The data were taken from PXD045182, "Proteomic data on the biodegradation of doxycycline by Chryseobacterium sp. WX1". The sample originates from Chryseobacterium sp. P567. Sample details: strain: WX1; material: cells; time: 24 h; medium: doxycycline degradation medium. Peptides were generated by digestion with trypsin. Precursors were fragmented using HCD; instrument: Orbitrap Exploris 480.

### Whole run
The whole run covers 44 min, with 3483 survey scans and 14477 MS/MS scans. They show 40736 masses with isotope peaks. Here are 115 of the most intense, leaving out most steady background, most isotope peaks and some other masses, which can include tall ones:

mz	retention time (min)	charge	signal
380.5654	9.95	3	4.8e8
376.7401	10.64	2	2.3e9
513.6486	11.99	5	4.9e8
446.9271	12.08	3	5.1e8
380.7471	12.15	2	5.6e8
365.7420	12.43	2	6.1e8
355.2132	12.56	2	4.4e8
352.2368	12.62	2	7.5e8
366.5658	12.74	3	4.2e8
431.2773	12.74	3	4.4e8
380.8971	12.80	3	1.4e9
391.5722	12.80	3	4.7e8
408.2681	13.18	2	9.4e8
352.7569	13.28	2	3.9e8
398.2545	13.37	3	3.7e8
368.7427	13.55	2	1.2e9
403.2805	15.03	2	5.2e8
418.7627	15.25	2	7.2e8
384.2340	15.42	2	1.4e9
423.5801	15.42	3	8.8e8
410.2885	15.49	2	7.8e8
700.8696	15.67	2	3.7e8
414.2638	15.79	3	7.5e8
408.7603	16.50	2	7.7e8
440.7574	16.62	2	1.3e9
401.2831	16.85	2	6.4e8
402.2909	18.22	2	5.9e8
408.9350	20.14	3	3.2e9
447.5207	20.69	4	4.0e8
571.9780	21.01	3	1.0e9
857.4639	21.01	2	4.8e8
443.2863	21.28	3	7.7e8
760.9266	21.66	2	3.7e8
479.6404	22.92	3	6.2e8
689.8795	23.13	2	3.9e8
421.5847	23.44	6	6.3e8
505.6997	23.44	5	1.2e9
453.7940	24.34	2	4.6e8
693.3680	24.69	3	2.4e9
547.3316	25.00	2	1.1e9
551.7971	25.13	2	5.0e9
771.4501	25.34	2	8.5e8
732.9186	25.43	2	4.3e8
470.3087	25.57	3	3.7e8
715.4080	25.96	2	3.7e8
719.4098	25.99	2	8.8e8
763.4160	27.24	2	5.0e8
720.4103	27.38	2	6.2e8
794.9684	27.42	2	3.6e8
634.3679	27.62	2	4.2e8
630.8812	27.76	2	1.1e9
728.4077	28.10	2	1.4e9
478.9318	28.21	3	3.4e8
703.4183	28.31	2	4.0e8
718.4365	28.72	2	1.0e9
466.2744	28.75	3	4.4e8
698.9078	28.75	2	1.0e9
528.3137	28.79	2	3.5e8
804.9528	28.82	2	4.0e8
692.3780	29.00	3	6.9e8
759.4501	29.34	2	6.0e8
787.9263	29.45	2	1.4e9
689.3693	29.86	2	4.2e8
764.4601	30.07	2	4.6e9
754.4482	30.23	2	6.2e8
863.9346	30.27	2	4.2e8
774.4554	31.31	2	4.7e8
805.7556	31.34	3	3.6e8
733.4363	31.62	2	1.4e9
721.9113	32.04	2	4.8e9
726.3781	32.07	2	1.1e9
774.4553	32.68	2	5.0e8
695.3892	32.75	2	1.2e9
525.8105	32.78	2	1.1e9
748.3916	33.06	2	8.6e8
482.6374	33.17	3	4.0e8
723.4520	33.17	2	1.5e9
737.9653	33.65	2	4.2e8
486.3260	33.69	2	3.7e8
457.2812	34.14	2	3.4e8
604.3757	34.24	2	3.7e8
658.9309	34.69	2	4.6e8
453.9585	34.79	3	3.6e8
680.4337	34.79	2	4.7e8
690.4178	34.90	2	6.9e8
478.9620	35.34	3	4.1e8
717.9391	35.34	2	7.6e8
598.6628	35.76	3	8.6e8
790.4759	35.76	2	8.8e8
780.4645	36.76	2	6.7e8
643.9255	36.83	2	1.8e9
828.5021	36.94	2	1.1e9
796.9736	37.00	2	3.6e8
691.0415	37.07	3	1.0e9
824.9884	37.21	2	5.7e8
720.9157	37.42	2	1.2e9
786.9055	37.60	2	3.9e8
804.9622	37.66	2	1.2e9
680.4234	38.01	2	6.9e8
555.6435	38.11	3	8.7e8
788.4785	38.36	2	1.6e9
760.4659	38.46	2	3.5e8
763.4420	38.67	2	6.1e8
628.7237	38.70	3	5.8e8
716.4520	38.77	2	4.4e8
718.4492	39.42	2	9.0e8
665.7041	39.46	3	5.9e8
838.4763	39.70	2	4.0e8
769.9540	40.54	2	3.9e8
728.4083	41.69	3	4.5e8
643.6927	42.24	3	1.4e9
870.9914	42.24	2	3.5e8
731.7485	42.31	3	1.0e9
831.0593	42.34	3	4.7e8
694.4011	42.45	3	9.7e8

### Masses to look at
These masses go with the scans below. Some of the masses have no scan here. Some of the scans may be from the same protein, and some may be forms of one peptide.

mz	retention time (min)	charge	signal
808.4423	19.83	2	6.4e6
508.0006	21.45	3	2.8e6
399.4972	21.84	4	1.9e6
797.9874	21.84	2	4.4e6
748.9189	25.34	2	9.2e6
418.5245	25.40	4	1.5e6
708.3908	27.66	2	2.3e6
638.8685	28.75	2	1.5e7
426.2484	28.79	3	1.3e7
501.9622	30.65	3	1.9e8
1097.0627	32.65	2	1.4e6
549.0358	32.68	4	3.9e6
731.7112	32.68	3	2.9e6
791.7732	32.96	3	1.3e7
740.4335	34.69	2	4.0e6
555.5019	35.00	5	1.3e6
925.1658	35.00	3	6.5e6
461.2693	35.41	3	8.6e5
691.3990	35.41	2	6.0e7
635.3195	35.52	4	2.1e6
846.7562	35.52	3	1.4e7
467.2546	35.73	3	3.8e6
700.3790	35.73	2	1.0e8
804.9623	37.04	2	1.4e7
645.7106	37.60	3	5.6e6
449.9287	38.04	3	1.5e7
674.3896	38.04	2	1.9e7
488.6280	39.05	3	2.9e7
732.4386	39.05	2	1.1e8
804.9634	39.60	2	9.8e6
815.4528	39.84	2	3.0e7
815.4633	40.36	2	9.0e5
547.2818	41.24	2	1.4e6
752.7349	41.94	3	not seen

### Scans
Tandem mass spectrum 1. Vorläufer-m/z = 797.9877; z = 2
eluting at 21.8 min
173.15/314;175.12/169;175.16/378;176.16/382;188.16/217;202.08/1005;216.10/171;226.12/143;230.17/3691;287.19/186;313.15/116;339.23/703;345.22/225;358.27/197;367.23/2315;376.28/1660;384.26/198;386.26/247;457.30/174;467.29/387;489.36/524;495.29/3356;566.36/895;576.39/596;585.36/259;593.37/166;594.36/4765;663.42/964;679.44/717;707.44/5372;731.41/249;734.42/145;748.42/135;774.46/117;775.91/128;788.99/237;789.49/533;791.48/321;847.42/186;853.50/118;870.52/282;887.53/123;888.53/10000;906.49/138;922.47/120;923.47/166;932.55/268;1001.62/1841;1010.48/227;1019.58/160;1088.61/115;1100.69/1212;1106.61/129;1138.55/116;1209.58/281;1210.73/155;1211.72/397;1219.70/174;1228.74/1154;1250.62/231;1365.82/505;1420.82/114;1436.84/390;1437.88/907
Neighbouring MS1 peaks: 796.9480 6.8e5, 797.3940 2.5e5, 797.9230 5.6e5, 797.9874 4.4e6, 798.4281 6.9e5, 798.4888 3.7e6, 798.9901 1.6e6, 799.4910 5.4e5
Peaks accounted for:
216.10,int(QS)
226.12,int(PQ)
230.17,whole tag
313.15,int(PQS)
339.23,a1
358.27,y1-H2O
367.23,b1
376.28,y1
467.29,a2
489.36,y2
495.29,b2
566.36,a3
576.39,y3
594.36,b3
663.42,y4
679.44,a4
707.44,b4
774.46,y5-NH3
791.48,y5
870.52,y6-H2O
888.53,y6
932.55,b6
1001.62,y7
1019.58,b7
1088.61,b8-H2O
1100.69,y8
1106.61,b8
1210.73,y9-H2O
1211.72,y9-NH3
1219.70,b9
1228.74,y9
Interpretation: (tmt)-HQVIPQSSLK(tmt)
How sure: 99%
Likely also present: (tmt)-GVAQYGTASGELGR, 2+, precursor 797.92. Ions: y1 175.12, y3 345.22, b2 386.26, b3 457.30, b4 585.36, b5 748.42, b7 906.49, y11 1138.55, y12 1209.58, b11 1250.62

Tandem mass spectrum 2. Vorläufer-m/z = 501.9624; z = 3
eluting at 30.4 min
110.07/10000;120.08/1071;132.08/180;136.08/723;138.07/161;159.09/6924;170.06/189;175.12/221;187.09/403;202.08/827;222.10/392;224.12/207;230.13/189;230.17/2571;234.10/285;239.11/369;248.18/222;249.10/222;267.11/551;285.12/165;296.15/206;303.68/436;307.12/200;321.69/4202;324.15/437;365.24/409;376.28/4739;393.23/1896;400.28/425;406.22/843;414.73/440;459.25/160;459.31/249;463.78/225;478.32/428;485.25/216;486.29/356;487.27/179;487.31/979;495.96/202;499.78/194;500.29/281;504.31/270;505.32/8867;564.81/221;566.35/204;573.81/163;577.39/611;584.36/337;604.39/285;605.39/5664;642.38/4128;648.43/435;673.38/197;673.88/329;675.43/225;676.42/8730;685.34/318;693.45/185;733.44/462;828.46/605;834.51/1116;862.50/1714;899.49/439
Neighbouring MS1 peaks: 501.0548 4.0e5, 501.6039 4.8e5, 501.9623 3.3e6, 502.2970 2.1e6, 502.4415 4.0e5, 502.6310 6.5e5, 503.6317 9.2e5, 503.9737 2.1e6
Peaks accounted for:
110.07,Imm-H
136.08,Imm-Y
159.09,Imm-W
230.17,whole tag
239.11,int(HE-CO)
249.10,int(HE-H2O)
267.11,int(HE)
296.15,int(WH-CO)
321.69,y3²⁺
324.15,int(WH)
365.24,a1
376.28,y1
393.23,b1
406.22,y4-NH3²⁺
414.73,y4²⁺
478.32,a2
487.31,y2-H2O
495.96,precursor-H2O³⁺
499.78,y6²⁺
500.29,b6²⁺
505.32,y2
564.81,b7²⁺
577.39,a3
605.39,b3
642.38,y3
648.43,a4
676.42,b4
828.46,y4
834.51,a5
862.50,b5
899.49,y5
Interpretation: (tmt)-YLVAWHEK(tmt)
How sure: 99%

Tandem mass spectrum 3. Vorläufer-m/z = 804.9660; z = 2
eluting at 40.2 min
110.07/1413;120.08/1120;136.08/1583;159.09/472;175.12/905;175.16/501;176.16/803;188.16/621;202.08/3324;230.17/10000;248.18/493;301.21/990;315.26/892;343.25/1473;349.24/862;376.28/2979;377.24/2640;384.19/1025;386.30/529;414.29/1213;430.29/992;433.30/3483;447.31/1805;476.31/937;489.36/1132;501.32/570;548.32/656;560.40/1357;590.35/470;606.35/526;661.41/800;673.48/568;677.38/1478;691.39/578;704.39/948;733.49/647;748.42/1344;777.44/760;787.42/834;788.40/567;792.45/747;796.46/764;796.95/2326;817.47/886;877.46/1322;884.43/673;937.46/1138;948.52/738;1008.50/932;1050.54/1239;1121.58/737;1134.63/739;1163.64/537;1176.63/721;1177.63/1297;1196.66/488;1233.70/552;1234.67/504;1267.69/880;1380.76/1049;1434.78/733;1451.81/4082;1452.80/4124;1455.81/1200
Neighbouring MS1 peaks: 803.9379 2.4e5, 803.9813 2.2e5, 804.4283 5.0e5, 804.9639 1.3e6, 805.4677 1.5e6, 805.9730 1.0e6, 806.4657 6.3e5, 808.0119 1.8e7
Peaks accounted for:
120.08,Imm-F
230.17,whole tag
349.24,a1
376.28,y1
377.24,b1
433.30,y2
476.31,b2
548.32,y3
590.35,b3
661.41,y4
704.39,b4
792.45,y5
817.47,b5
948.52,b6
1176.63,b8
Interpretation: (tmt)-FVNNLMLDGK(tmt)
How sure: 99%

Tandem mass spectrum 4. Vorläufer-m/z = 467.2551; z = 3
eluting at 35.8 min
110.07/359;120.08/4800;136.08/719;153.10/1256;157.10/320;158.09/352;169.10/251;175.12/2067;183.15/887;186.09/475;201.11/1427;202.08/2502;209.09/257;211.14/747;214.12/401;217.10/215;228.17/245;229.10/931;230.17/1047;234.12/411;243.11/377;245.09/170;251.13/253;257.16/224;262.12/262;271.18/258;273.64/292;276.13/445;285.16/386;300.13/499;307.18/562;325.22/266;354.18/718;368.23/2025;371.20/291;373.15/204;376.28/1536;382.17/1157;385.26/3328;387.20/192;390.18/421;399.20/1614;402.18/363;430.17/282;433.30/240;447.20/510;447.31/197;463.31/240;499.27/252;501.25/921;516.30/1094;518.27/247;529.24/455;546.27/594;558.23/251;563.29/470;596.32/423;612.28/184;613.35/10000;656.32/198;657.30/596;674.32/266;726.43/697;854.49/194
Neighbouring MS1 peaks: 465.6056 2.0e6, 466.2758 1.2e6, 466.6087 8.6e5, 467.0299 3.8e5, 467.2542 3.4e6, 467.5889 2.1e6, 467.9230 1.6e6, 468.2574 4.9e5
Peaks accounted for:
120.08,Imm-F
157.10,b2
158.09,y1-NH3
175.12,y1
183.15,int(IP-CO)
186.09,int(AN)
201.11,int(PM-CO)
211.14,int(IP)
214.12,b3
229.10,int(PM)
234.12,int(NF-CO)
243.11,int(GAN)
257.16,a4
262.12,int(NF)
271.18,y2-NH3
276.13,int(FQ)
285.16,b4
300.13,int(GGAN)
307.18,y5²⁺
368.23,y3-NH3
371.20,a5
382.17,b5-NH3
385.26,y3
390.18,int(NFQ)
399.20,b5
499.27,y4-NH3
516.30,y4
518.27,a6
529.24,b6-NH3
546.27,b6
596.32,y5-NH3
613.35,y5
656.32,b7-H2O
657.30,b7-NH3
674.32,b7
726.43,y6
854.49,y7
Interpretation: VGGANFQIPMPIR
How sure: 99%

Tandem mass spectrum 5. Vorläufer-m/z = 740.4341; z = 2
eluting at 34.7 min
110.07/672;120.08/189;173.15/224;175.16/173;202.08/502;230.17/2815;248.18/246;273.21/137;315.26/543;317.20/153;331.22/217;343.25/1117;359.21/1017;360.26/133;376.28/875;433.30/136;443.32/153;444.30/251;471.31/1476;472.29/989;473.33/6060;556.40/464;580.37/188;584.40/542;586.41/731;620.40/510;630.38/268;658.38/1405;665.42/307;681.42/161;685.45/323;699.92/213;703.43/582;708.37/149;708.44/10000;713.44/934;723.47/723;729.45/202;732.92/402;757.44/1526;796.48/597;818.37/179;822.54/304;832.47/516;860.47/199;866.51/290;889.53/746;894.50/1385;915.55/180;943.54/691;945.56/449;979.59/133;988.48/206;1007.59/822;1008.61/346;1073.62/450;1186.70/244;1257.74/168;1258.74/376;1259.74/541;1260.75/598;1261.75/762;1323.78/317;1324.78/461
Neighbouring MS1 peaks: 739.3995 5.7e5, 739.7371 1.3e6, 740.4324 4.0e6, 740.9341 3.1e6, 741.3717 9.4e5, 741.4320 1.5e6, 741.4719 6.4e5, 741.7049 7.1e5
Peaks accounted for:
120.08,Imm-F
230.17,whole tag
315.26,a1
343.25,b1
376.28,y1
443.32,a2
471.31,b2
473.33,y2
556.40,a3
584.40,b3
620.40,y3
685.45,a4
703.43,y4-CH4SO
708.44,precursor-CH4SO²⁺
713.44,b4
796.48,b5-CH4SO
832.47,a5
860.47,b5
943.54,b6-CH4SO
945.56,y6-CH4SO
1073.62,y7-CH4SO
Interpretation: (tmt)-LQIEM(ox)FPK(tmt)
How sure: 99%

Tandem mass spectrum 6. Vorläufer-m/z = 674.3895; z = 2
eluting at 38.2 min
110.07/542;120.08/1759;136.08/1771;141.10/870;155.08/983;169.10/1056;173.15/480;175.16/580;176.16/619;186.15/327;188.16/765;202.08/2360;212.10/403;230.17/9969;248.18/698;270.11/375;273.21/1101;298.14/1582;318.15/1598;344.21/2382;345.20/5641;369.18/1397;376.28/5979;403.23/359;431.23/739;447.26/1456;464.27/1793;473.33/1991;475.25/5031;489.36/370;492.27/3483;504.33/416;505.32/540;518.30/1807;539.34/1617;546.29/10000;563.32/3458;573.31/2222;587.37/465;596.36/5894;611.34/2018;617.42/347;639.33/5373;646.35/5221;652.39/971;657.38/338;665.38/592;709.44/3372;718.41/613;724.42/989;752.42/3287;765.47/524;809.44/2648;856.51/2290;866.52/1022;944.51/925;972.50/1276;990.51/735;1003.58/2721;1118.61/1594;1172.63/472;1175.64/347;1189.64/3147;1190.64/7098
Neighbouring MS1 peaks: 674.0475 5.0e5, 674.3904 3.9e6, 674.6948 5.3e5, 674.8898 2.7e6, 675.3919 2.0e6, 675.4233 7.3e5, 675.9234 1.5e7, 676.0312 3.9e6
Peaks accounted for:
120.08,Imm-F
136.08,Imm-Y
230.17,whole tag
345.20,b1
376.28,y1
464.27,a2
492.27,b2
539.34,y2
596.36,y3
611.34,a3
639.33,b3
665.38,precursor-H2O²⁺
709.44,y4
724.42,a4
752.42,b4
809.44,b5
856.51,y5
944.51,a6
972.50,b6
1003.58,y6
Interpretation: (tmt)-DFFLGYK(tmt)
How sure: 99%

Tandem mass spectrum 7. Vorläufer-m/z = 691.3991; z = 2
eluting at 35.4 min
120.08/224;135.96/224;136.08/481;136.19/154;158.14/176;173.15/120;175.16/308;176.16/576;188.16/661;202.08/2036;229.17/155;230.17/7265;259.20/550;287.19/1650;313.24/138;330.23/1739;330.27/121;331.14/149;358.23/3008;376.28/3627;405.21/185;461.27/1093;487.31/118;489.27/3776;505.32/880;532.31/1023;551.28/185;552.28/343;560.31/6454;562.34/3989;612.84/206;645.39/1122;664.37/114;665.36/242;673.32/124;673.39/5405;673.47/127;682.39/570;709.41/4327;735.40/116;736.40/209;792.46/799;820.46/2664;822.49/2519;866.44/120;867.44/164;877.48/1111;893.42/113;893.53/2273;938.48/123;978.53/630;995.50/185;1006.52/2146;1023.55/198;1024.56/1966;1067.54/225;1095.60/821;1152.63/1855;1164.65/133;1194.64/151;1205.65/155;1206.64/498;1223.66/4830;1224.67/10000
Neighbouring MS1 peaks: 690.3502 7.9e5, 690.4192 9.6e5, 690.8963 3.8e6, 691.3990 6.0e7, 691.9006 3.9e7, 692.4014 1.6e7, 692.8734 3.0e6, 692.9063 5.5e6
Peaks accounted for:
120.08,Imm-F
230.17,whole tag
259.20,a1
287.19,b1
330.23,a2
358.23,b2
376.28,y1
461.27,a3
487.31,y2-H2O
489.27,b3
505.32,y2
532.31,a4
560.31,b4
562.34,y3
645.39,a5
673.39,b5
682.39,precursor-H2O²⁺
709.41,y4
792.46,a6
820.46,b6
822.49,y5
877.48,b7
893.53,y6
978.53,a8
1006.52,b8
1095.60,y8
Interpretation: (tmt)-GAMALFGEK(tmt)
How sure: 99%

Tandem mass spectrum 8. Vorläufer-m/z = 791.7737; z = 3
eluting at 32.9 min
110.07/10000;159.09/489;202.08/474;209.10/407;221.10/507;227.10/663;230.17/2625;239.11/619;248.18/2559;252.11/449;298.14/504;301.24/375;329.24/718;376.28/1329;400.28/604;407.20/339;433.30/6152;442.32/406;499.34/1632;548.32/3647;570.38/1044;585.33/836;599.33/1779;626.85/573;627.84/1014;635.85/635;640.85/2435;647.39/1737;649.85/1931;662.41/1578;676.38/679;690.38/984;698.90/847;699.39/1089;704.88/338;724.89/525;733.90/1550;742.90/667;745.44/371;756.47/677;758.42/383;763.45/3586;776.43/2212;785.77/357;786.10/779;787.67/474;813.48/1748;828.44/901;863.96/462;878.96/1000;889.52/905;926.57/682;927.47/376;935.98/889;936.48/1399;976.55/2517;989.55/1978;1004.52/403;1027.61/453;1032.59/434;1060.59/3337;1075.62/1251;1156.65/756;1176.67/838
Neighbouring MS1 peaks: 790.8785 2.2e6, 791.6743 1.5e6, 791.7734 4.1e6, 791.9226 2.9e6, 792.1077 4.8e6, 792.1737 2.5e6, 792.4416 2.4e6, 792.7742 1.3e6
Peaks accounted for:
110.07,Imm-H
209.10,int(AH)
221.10,int(HT-H2O)
227.10,int(PE)
230.17,whole tag
239.11,int(HT)
298.14,int(PEA)
376.28,y1
400.28,b2
433.30,y2
499.34,b3
548.32,y3
599.33,b9²⁺
640.85,b10-H2O²⁺
647.39,y4
649.85,b10²⁺
662.41,b4
690.38,b11-H2O²⁺
733.90,b12-H2O²⁺
742.90,b12²⁺
745.44,b5-H2O
758.42,y5-H2O
763.45,b5
776.43,y5
785.77,precursor-H2O³⁺
786.10,precursor-NH3³⁺
863.96,b14²⁺
889.52,y6
976.55,y7
989.55,b7
1032.59,a8
1060.59,b8
1075.62,y8
1176.67,y9
Interpretation: (tmt)-GLVYTPEAHTVSIEVDGK(tmt)
How sure: 99%

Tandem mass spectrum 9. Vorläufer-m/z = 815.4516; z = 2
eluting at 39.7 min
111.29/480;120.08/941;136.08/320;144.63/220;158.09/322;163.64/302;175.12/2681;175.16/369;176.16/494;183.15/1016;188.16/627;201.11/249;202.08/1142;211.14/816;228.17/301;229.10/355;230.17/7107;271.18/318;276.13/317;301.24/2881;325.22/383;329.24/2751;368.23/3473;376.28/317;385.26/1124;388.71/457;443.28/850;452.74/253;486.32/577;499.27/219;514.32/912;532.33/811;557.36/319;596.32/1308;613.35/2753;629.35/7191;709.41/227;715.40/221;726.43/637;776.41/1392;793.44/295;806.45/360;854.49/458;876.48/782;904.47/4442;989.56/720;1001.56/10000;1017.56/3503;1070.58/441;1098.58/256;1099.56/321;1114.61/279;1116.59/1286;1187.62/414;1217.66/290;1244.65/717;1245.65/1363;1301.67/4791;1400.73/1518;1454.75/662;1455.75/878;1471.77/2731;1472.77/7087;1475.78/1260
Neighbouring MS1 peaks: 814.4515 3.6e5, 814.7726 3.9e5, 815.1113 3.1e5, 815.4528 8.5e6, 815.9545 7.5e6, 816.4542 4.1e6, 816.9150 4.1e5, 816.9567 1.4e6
Compared with scan 4, this peptide measures about 230.15 Da heavier. The peaks in common include that scan's y1, y3, y5, y6 and y7. Moved by the same mass: that scan's b5 to 629.35, b6 to 776.41, b7 to 904.47.
Peaks accounted for:
120.08,Imm-F
158.09,y1-NH3
175.12,y1
183.15,int(IP-CO)
201.11,int(PM-CO)
211.14,int(IP)
229.10,int(PM)
230.17,whole tag
271.18,y2-NH3
276.13,int(FQ)
301.24,a1
329.24,b1
368.23,y3-NH3
385.26,y3
443.28,b3
486.32,a4
499.27,y4-NH3
514.32,b4
596.32,y5-NH3
613.35,y5
629.35,b5
709.41,y6-NH3
726.43,y6
776.41,b6
806.45,precursor-H2O²⁺
854.49,y7
876.48,a7
904.47,b7
989.56,a8
1001.56,y8
1017.56,b8
1099.56,y9-NH3
1114.61,b9
1116.59,y9
1187.62,y10
1217.66,a10
1244.65,y11
1245.65,b10
1301.67,y12
Interpretation: (tmt)-VGGAN(deam)FQIPMPIR
How sure: 99%

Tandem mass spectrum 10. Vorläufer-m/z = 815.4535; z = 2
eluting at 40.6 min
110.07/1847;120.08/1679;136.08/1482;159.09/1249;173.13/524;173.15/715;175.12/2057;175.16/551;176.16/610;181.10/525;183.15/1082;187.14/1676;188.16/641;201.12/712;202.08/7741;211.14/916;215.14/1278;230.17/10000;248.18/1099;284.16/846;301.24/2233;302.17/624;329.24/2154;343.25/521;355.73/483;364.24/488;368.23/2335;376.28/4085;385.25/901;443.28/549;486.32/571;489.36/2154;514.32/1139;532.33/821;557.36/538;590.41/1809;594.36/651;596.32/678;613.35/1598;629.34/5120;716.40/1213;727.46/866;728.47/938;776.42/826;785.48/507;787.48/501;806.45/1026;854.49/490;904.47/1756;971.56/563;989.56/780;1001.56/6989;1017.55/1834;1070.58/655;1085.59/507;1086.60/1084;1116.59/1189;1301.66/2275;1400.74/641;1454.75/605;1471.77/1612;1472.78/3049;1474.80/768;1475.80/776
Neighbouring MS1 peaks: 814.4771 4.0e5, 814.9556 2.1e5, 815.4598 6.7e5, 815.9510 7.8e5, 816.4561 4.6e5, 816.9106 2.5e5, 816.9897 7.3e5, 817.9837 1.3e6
Same precursor as scan 9. Shared peaks include that scan's b8, y1, y3, y5, y7, y8, y9 and y12.
Peaks accounted for:
120.08,Imm-F
175.12,y1
230.17,whole tag
301.24,a1
329.24,b1
368.23,y3-NH3
385.25,y3
443.28,b3
486.32,a4
514.32,b4
596.32,y5-NH3
613.35,y5
629.34,b5
776.42,b6
806.45,precursor-H2O²⁺
854.49,y7
904.47,b7
989.56,a8
1001.56,y8
1017.55,b8
1116.59,y9
1301.66,y12
Interpretation: (tmt)-VGGAN(deam)FQIPMPIR
How sure: 99%

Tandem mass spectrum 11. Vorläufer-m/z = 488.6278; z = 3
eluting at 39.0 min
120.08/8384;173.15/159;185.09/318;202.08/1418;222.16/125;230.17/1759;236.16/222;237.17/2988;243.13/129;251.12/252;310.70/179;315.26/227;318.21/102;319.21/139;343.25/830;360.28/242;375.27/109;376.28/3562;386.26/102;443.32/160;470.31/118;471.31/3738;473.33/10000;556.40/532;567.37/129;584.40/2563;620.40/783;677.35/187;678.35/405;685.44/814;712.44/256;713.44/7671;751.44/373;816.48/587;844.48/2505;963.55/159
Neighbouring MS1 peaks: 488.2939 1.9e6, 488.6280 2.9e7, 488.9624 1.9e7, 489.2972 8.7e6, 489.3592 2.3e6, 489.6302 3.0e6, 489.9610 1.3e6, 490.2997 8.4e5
Against scan 5, this peptide measures about 15.99 Da lighter. Recurring here: that scan's b1, b2, b3, b4, y1, y2 and y3. Shifted by that mass: scan 5's b5 to 844.48.
Peaks accounted for:
120.08,Imm-F
230.17,whole tag
237.17,y2²⁺
243.13,int(IE)
310.70,y3²⁺
315.26,a1
343.25,b1
376.28,y1
443.32,a2
471.31,b2
473.33,y2
556.40,a3
567.37,b3-NH3
584.40,b3
620.40,y3
685.44,a4
713.44,b4
751.44,y4
816.48,a5
844.48,b5
Interpretation: (tmt)-LQIEMFPK(tmt)
How sure: 99%

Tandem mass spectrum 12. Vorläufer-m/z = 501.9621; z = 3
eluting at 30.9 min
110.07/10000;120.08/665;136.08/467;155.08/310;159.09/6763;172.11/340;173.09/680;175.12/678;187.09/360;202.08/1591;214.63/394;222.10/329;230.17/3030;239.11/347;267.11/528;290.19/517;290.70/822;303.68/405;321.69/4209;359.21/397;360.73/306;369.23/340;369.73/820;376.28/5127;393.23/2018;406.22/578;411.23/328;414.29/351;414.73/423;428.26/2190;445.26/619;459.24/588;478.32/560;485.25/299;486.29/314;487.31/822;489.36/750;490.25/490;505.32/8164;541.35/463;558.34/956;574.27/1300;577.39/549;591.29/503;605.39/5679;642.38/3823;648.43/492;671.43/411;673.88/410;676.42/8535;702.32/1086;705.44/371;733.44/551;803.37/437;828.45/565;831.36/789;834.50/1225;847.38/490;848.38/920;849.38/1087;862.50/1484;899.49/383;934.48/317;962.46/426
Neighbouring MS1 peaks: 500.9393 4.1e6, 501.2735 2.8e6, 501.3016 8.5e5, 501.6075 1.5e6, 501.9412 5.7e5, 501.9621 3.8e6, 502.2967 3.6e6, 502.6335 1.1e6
Same precursor as scan 2. Recurring here: that scan's b5, y1, y2, y3, y3²⁺, y4, y4²⁺ and y5.
Peaks accounted for:
110.07,Imm-H
136.08,Imm-Y
159.09,Imm-W
230.17,whole tag
239.11,int(HE-CO)
267.11,int(HE)
321.69,y3²⁺
376.28,y1
393.23,b1
406.22,y4-NH3²⁺
414.73,y4²⁺
478.32,a2
487.31,y2-H2O
505.32,y2
577.39,a3
605.39,b3
642.38,y3
648.43,a4
676.42,b4
828.45,y4
834.50,a5
862.50,b5
899.49,y5
Interpretation: (tmt)-YLVAWHEK(tmt)
How sure: 99%

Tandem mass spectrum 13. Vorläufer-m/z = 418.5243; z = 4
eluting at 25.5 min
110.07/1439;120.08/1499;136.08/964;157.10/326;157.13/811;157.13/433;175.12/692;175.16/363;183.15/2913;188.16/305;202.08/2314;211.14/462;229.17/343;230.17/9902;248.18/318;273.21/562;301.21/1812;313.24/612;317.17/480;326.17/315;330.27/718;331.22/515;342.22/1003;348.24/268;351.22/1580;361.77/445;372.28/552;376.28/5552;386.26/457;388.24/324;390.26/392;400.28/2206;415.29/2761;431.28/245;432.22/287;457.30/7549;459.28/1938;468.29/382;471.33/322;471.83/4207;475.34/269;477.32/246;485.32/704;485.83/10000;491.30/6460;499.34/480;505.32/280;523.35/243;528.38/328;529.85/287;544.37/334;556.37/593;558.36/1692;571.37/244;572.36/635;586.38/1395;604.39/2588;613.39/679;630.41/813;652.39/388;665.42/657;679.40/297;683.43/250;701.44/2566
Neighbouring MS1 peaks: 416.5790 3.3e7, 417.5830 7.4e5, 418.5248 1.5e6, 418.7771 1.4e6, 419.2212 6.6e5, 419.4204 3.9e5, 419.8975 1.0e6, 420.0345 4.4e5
Peaks accounted for:
157.10,int(VG)
183.15,int(PI-CO)
211.14,int(PI)
230.17,whole tag
273.21,a1
301.21,b1
326.17,int(PID)
342.22,y4-H2O²⁺
351.22,y4²⁺
372.28,a2
376.28,y1
400.28,b2
415.29,int(GK(tmt))
457.30,b3
485.83,b6²⁺
491.30,y2
529.85,y5²⁺
556.37,b4
558.36,y6²⁺
571.37,int(GVGK(tmt))
586.38,y3-H2O
604.39,y3
613.39,b5
683.43,y4-H2O
701.44,y4
Interpretation: (tmt)-AVGVGK(tmt)PIDK(tmt)
How sure: 99%

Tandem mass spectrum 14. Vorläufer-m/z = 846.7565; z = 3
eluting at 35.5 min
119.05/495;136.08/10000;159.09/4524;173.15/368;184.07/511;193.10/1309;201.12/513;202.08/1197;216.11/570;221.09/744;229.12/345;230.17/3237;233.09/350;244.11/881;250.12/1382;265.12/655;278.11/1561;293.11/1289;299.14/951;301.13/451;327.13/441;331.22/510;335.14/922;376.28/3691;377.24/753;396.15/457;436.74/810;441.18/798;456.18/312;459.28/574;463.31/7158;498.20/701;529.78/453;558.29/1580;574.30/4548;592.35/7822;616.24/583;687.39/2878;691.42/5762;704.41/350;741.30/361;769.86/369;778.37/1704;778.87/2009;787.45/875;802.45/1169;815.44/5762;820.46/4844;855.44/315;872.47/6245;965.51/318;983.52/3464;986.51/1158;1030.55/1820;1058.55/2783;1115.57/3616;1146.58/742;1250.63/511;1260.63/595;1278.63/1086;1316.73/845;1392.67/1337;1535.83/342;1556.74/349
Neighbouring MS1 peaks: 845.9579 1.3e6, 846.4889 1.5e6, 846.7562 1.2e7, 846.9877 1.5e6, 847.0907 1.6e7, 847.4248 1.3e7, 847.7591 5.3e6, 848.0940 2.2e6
Peaks accounted for:
136.08,Imm-Y
159.09,Imm-W
193.10,int(GY-CO)
201.12,int(DL-CO)
216.11,int(GW-CO)
221.09,int(GY)
229.12,int(DL)
230.17,whole tag
244.11,int(GW)
250.12,int(YN-CO)
265.12,int(YE-CO)
278.11,int(YN)
293.11,int(YE)
299.14,int(YY-CO)
301.13,int(GWG)
327.13,int(YY)
331.22,b1
335.14,int(GYN)
376.28,y1
441.18,int(YNY)
456.18,int(YYE)
459.28,b2
463.31,y2
498.20,int(GYNY)
574.30,b3
592.35,y3
687.39,b4
691.42,y4
787.45,a5
802.45,y5-H2O
815.44,b5
820.46,y5
855.44,b6-NH3
872.47,b6
965.51,y6-H2O
983.52,y6
1030.55,a7
1058.55,b7
1115.57,b8
1146.58,y7
1250.63,a9
1260.63,y8
1278.63,b9
1392.67,b10
Interpretation: (tmt)-TQDLQGWGYNYYEVESK(tmt)
How sure: 99%

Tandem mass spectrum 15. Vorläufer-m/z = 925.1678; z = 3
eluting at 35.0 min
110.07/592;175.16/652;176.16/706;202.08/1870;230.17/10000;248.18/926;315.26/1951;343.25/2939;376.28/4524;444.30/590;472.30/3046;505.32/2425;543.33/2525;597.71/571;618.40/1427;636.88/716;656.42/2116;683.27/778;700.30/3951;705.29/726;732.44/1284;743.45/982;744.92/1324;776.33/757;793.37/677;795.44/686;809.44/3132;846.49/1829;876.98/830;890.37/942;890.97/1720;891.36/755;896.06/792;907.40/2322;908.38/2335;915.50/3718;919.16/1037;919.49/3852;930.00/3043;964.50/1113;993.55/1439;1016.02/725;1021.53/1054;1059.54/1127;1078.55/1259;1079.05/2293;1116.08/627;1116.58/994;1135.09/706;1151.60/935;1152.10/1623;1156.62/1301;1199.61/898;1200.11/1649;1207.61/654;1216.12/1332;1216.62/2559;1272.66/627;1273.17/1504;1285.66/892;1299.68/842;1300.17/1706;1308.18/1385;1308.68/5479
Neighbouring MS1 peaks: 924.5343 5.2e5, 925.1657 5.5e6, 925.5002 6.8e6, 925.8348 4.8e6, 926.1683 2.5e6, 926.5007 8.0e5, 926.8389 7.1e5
Peaks accounted for:
230.17,whole tag
315.26,a1
343.25,b1
376.28,y1
444.30,a2
472.30,b2
505.32,y2
543.33,b3
618.40,y3
636.88,b8²⁺
656.42,b4
732.44,y4
743.45,b5
744.92,b10²⁺
809.44,b11²⁺
846.49,y5
890.97,b12²⁺
915.50,b7
919.16,precursor-H2O³⁺
919.49,precursor-NH3³⁺
930.00,y11²⁺
964.50,b13²⁺
993.55,y6
1016.02,y13²⁺
1021.53,b14²⁺
1059.54,y14²⁺
1078.55,b15²⁺
1079.05,b15²⁺ isotope
1116.08,y15²⁺
1116.58,y15²⁺ isotope
1135.09,b16²⁺
1151.60,y16²⁺
1152.10,y16²⁺ isotope
1156.62,y7
1199.61,b17²⁺
1200.11,b17²⁺ isotope
1207.61,y17-NH3²⁺
1216.12,y17²⁺
1216.62,y17²⁺ isotope
1285.66,y8
Interpretation: (tmt)-IEAISGDK(tmt)SEEYFNNIEK(tmt)
How sure: 99%

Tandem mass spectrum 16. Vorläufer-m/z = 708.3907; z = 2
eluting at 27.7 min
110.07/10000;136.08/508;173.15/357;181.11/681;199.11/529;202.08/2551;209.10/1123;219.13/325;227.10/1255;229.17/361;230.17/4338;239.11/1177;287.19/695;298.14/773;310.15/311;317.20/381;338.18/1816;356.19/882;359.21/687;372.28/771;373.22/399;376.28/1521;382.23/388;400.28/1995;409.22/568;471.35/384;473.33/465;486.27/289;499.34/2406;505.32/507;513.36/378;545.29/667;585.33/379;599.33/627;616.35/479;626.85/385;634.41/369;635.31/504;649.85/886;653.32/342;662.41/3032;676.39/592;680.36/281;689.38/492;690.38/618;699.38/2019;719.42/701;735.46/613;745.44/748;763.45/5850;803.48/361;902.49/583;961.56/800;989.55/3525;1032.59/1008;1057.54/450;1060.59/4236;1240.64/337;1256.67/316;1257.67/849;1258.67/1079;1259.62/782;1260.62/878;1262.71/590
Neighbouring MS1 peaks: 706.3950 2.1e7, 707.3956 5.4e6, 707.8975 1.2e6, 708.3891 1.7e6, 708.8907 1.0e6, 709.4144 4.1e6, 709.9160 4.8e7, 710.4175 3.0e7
Against scan 8, the neutral mass is about 957.53 Da lighter. Shared peaks include that scan's b2, b3, b4, b5, b7, b8, b9²⁺ and b10²⁺. Moved by the same mass: that scan's y9 to 219.13 (y2 here).
Peaks accounted for:
110.07,Imm-H
136.08,Imm-Y
181.11,int(AH-CO)
199.11,int(TP)
209.10,int(AH)
219.13,y2
227.10,int(PE)
230.17,whole tag
239.11,int(HT)
287.19,b1
298.14,int(PEA)
310.15,int(AHT)
338.18,y3-H2O
356.19,y3
372.28,a2
400.28,b2
409.22,y4-H2O
471.35,a3
499.34,b3
599.33,b9²⁺
634.41,a4
635.31,y6-H2O
649.85,b10²⁺
653.32,y6
662.41,b4
699.38,precursor-H2O²⁺
735.46,a5
745.44,b5-H2O
763.45,b5
961.56,a7
989.55,b7
1032.59,a8
1060.59,b8
Interpretation: (tmt)-GLVYTPEAHTV
How sure: 99%

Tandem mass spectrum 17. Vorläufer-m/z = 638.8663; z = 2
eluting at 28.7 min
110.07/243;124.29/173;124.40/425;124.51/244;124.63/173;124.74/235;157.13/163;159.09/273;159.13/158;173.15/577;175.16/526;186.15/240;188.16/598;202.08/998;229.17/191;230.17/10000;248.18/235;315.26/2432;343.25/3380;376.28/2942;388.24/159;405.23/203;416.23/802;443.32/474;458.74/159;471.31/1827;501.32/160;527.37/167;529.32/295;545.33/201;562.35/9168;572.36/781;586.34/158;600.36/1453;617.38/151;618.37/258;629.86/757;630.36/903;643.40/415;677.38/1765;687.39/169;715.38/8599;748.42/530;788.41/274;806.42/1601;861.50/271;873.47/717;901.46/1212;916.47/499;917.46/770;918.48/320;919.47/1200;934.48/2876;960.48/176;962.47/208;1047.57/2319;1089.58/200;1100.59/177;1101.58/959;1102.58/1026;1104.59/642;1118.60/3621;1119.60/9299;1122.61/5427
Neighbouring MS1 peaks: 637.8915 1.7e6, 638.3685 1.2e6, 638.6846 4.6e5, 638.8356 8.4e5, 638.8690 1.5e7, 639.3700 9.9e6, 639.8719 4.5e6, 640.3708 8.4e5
Peaks accounted for:
159.09,Imm-W
230.17,whole tag
376.28,y1
388.24,a2
416.23,b2
501.32,a3
529.32,b3
545.33,y2-NH3
562.35,y2
586.34,b4
629.86,precursor-H2O²⁺
630.36,precursor-NH3²⁺
687.39,a5
715.38,b5
748.42,y4
861.50,y5
873.47,a6
901.46,b6
Interpretation: (tmt)-GEIGEWK(tmt)
How sure: 95%

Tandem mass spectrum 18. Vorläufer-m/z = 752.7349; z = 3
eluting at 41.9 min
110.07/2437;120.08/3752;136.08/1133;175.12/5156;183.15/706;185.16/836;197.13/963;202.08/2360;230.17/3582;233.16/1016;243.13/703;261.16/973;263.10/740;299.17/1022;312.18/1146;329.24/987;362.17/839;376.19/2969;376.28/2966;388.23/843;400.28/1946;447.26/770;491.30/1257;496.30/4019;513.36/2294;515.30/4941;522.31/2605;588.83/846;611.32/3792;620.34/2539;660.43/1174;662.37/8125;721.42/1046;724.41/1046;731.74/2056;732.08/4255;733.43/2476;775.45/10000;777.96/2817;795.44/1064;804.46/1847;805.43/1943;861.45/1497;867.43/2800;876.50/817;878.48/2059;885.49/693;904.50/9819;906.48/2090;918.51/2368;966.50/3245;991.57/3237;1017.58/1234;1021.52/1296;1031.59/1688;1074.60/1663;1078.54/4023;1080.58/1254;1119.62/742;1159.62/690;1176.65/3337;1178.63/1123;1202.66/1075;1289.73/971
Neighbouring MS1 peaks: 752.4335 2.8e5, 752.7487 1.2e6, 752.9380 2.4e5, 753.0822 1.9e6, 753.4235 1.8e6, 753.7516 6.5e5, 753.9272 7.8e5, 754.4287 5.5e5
Peaks accounted for:
110.07,Imm-H
120.08,Imm-F
175.12,y1
230.17,whole tag
312.18,y2
376.19,int(LFD)
400.28,b2
513.36,b3
522.31,y4
660.43,b4
775.45,b5
867.43,y7
966.50,y8
1021.52,b7
1078.54,b8
Interpretation: (tmt)-AVLFDMDGVIVDTEPLHR
How sure: 98%

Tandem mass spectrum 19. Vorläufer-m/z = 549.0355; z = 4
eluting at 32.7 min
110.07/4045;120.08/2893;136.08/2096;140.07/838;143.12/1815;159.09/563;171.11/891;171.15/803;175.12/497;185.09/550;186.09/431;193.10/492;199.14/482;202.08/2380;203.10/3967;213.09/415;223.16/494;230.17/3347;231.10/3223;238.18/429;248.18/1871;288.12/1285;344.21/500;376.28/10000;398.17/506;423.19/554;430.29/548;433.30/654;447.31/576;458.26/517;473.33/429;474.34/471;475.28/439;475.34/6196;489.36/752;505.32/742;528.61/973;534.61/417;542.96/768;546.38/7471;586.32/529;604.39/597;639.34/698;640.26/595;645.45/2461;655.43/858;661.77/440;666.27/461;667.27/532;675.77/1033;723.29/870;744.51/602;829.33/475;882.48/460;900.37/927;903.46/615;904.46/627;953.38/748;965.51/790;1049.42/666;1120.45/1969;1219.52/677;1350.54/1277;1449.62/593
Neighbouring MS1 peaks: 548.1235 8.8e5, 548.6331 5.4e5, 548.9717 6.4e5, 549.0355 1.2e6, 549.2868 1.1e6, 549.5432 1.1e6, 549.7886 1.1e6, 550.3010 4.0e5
Peaks accounted for:
110.07,Imm-H
120.08,Imm-F
136.08,Imm-Y
143.12,int(AV-CO)
171.11,int(AV)
171.15,int(VV-CO)
186.09,int(NA)
199.14,int(VV)
203.10,a2
213.09,b2-H2O
230.17,whole tag
231.10,b2
238.18,y2²⁺
288.12,b3
376.28,y1
398.17,int(YSF)
475.34,y2
546.38,y3
640.26,b11²⁺
645.45,y4
667.27,b6-H2O
675.77,b12²⁺
744.51,y5
953.38,b8
1350.54,b12
1449.62,b13
Interpretation: TEGYSFMHPDNAVVVAVK(tmt)
How sure: 99%

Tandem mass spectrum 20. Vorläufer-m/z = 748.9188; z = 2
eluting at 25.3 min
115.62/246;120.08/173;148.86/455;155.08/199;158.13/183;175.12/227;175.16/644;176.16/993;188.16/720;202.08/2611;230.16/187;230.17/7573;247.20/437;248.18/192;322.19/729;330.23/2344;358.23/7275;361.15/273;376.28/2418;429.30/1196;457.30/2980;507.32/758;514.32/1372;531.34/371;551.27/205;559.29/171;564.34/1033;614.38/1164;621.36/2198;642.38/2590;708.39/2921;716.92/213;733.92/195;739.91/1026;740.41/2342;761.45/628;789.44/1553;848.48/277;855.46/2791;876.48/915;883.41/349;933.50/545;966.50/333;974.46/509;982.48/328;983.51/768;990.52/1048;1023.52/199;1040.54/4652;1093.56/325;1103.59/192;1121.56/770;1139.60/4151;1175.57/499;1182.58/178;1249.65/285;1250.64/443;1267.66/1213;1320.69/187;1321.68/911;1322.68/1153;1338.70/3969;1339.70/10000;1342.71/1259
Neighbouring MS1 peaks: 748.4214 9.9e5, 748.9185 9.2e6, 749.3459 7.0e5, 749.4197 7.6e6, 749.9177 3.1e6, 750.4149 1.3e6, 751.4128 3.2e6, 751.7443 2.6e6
Peaks accounted for:
120.08,Imm-F
230.17,whole tag
330.23,a1
358.23,b1
376.28,y1
429.30,a2
457.30,b2
507.32,y2
514.32,b3
564.34,y3
614.38,a4
621.36,y4
642.38,b4
708.39,y5
739.91,precursor-H2O²⁺
740.41,precursor-NH3²⁺
761.45,a5
789.44,b5
848.48,a6
855.46,y6
876.48,b6
933.50,b7
966.50,y7-NH3
983.51,y7
990.52,b8
1023.52,y8-NH3
1040.54,y8
1093.56,a9
1121.56,b9
1139.60,y9
Interpretation: (tmt)-QVGQFSGGMK(tmt)
How sure: 99%

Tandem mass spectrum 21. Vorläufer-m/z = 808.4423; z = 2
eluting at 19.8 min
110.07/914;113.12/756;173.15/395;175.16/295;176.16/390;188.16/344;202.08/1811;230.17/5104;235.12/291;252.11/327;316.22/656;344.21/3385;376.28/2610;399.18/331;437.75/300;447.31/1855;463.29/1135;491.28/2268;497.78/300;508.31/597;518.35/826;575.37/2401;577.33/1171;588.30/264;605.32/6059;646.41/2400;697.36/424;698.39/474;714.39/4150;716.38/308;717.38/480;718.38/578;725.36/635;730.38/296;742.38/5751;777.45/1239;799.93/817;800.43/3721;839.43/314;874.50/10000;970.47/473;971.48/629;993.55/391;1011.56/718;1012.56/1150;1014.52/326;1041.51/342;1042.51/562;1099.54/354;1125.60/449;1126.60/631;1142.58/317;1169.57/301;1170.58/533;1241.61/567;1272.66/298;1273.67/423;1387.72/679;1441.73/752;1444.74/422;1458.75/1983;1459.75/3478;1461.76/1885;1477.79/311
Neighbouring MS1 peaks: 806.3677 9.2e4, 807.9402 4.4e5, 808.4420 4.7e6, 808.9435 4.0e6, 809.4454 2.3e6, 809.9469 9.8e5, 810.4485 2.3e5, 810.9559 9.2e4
Peaks accounted for:
110.07,Imm-H
230.17,whole tag
235.12,int(HP)
252.11,int(NH)
316.22,a1
344.21,b1
376.28,y1
399.18,int(FNH)
437.75,y7²⁺
447.31,y2
463.29,a2
491.28,b2
518.35,y3
575.37,y4
577.33,a3
588.30,b3-NH3
605.32,b3
646.41,y5
714.39,a4
725.36,b4-NH3
742.38,b4
777.45,y6
799.93,precursor-NH3²⁺
839.43,b5
874.50,y7
970.47,b6
1011.56,y8
1041.51,b7
1125.60,y9
1169.57,b9
1272.66,y10
1273.67,y10 isotope
Interpretation: (tmt)-NFNHPMAGAAK(tmt)
How sure: 99%

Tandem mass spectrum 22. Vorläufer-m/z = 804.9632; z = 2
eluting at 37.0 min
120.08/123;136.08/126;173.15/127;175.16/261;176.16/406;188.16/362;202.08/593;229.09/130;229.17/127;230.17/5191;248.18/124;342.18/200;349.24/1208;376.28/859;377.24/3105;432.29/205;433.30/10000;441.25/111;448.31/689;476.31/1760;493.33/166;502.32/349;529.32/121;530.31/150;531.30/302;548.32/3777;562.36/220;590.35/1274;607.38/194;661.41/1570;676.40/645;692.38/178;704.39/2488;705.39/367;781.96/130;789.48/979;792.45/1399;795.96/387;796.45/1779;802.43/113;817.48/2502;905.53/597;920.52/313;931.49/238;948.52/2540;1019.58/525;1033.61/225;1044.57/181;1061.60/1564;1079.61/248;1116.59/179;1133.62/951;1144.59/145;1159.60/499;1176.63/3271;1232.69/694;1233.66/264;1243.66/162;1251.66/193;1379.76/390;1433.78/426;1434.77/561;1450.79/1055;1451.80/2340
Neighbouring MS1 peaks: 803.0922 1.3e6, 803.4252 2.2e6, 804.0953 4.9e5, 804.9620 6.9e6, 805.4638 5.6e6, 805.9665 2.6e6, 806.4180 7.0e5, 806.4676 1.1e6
The same precursor as scan 3, but 3 min earlier. Recurring here: that scan's b5, b6, b8, y1, y2, y3, y4 and y5.
Peaks accounted for:
120.08,Imm-F
229.09,int(NN)
230.17,whole tag
342.18,int(NNL)
349.24,a1
376.28,y1
377.24,b1
433.30,y2
441.25,int(VNNL)
448.31,a2
476.31,b2
530.31,y3-H2O
531.30,y3-NH3
548.32,y3
562.36,a3
590.35,b3
661.41,y4
676.40,a4
704.39,b4
789.48,a5
792.45,y5
795.96,precursor-H2O²⁺
796.45,precursor-NH3²⁺
817.48,b5
905.53,y6
920.52,a6
931.49,b6-NH3
948.52,b6
1019.58,y7
1033.61,a7
1044.57,b7-NH3
1061.60,b7
1116.59,y8-NH3
1133.62,y8
1159.60,b8-NH3
1176.63,b8
1232.69,y9
Interpretation: (tmt)-FVNNLMLDGK(tmt)
How sure: 99%

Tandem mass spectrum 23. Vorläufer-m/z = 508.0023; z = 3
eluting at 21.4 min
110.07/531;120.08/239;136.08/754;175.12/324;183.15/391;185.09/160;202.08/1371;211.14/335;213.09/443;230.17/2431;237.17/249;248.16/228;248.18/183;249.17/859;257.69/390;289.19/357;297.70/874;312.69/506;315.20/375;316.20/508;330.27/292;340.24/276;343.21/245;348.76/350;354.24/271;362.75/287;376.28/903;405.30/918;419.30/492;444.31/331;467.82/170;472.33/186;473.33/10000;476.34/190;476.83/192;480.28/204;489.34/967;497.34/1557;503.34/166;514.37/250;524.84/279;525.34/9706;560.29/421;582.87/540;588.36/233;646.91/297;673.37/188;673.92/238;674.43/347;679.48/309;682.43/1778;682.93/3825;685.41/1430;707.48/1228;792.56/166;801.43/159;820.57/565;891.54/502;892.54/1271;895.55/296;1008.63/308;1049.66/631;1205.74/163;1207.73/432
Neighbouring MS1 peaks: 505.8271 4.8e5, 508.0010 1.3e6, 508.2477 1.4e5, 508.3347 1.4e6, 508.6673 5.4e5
Peaks accounted for:
183.15,int(PL-CO)
185.09,int(PD-CO)
211.14,int(PL)
213.09,int(PD)
230.17,whole tag
237.17,y2²⁺
249.17,b2-NH3²⁺
257.69,b2²⁺
297.70,b3-NH3²⁺
330.27,a1
343.21,y4²⁺
354.24,b4-NH3²⁺
362.75,b4²⁺
376.28,y1
419.30,b5²⁺
467.82,b6²⁺
473.33,y2
497.34,b2-NH3
514.37,b2
525.34,b7²⁺
582.87,y8²⁺
588.36,y3
685.41,y4
707.48,b4-NH3
820.57,b5-NH3
1008.63,y7
1049.66,b7
Interpretation: (tmt)-KRPLLPDPK(tmt)
How sure: 80%
Lower-ranked matches: K(tmt)RPLLPDPK(tmt), probability 5%

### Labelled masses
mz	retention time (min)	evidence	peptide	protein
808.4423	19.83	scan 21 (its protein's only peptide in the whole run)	(tmt)-NFNHPMAGAAK(tmt)	CoA transferase subunit A (A0A411DLU1) (rests on one peptide)
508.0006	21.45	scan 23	(tmt)-KRPLLPDPK(tmt) (site uncertain)	rpsG
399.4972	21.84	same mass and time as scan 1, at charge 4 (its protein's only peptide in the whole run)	(tmt)-HQVIPQSSLK(tmt)	a variant or close relative of M20/M25/M40 family metallo-hydrolase (A0A411DQG1) (rests on one peptide)
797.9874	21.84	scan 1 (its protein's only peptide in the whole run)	(tmt)-HQVIPQSSLK(tmt)	a variant or close relative of M20/M25/M40 family metallo-hydrolase (A0A411DQG1) (rests on one peptide)
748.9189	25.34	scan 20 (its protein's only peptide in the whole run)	(tmt)-QVGQFSGGMK(tmt)	ABC transporter ATP-binding protein (A0A411DNS0) (rests on one peptide)
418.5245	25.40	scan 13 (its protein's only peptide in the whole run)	(tmt)-AVGVGK(tmt)PIDK(tmt)	hutH (rests on one peptide)
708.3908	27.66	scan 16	(tmt)-GLVYTPEAHTV	rplY
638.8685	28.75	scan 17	(tmt)-GEIGEWK(tmt)	a variant or close relative of alaS
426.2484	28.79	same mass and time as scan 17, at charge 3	(tmt)-GEIGEWK(tmt)	a variant or close relative of alaS
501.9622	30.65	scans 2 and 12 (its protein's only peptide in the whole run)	(tmt)-YLVAWHEK(tmt)	psd (rests on one peptide)
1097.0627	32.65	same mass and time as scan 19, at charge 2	TEGYSFMHPDNAVVVAVK(tmt)	rplY
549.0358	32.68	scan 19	TEGYSFMHPDNAVVVAVK(tmt)	rplY
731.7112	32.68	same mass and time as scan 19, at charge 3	TEGYSFMHPDNAVVVAVK(tmt)	rplY
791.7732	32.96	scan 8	(tmt)-GLVYTPEAHTVSIEVDGK(tmt)	rplY
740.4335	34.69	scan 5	(tmt)-LQIEM(ox)FPK(tmt)	Ecotin (A0A411DIG8)
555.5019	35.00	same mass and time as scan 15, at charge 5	(tmt)-IEAISGDK(tmt)SEEYFNNIEK(tmt)	alaS
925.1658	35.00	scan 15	(tmt)-IEAISGDK(tmt)SEEYFNNIEK(tmt)	alaS
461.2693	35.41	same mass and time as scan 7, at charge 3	(tmt)-GAMALFGEK(tmt)	alaS
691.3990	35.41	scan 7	(tmt)-GAMALFGEK(tmt)	alaS
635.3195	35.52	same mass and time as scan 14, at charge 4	(tmt)-TQDLQGWGYNYYEVESK(tmt)	Ecotin (A0A411DIG8)
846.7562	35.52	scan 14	(tmt)-TQDLQGWGYNYYEVESK(tmt)	Ecotin (A0A411DIG8)
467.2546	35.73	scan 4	VGGANFQIPMPIR	rpsG
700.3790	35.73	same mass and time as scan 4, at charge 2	VGGANFQIPMPIR	rpsG
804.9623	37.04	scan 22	(tmt)-FVNNLMLDGK(tmt)	rpsG
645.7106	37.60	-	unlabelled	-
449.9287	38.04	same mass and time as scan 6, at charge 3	(tmt)-DFFLGYK(tmt)	alaS
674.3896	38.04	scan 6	(tmt)-DFFLGYK(tmt)	alaS
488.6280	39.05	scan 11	(tmt)-LQIEMFPK(tmt)	Ecotin (A0A411DIG8)
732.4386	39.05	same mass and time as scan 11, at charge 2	(tmt)-LQIEMFPK(tmt)	Ecotin (A0A411DIG8)
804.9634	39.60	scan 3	(tmt)-FVNNLMLDGK(tmt)	rpsG
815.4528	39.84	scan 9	(tmt)-VGGAN(deam)FQIPMPIR	rpsG
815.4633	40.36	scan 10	(tmt)-VGGAN(deam)FQIPMPIR	rpsG
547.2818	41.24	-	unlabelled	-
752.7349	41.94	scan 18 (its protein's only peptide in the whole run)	(tmt)-AVLFDMDGVIVDTEPLHR	ABC transporter ATP-binding protein (A0A0N0IUR4) (rests on one peptide)

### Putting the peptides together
- Scans 3, 4, 9, 10, 22 and 23: 3 peptides of Small ribosomal subunit protein uS7 (rpsG, A0A1Z3W7D7, Chryseobacterium indologenes). These scans cover residues 8-16, 25-34 and 82-94 of its 158 residues.
- Scans 5, 11 and 14: 2 peptides of Ecotin (EU348_02910, A0A411DIG8, Chryseobacterium indologenes). These scans cover residues 31-38 and 84-100 of its 162 residues.
- Scans 6, 7, 15 and 17: 4 peptides of Alanine--tRNA ligase (alaS, A0AAD0Z382, Chryseobacterium indologenes) or of its close relatives.
- Scans 8, 16 and 19: 3 peptides of Large ribosomal subunit protein bL25 (rplY, A0A411DRM7, Chryseobacterium indologenes). These scans cover residues 50-67 and 160-177 of its 215 residues.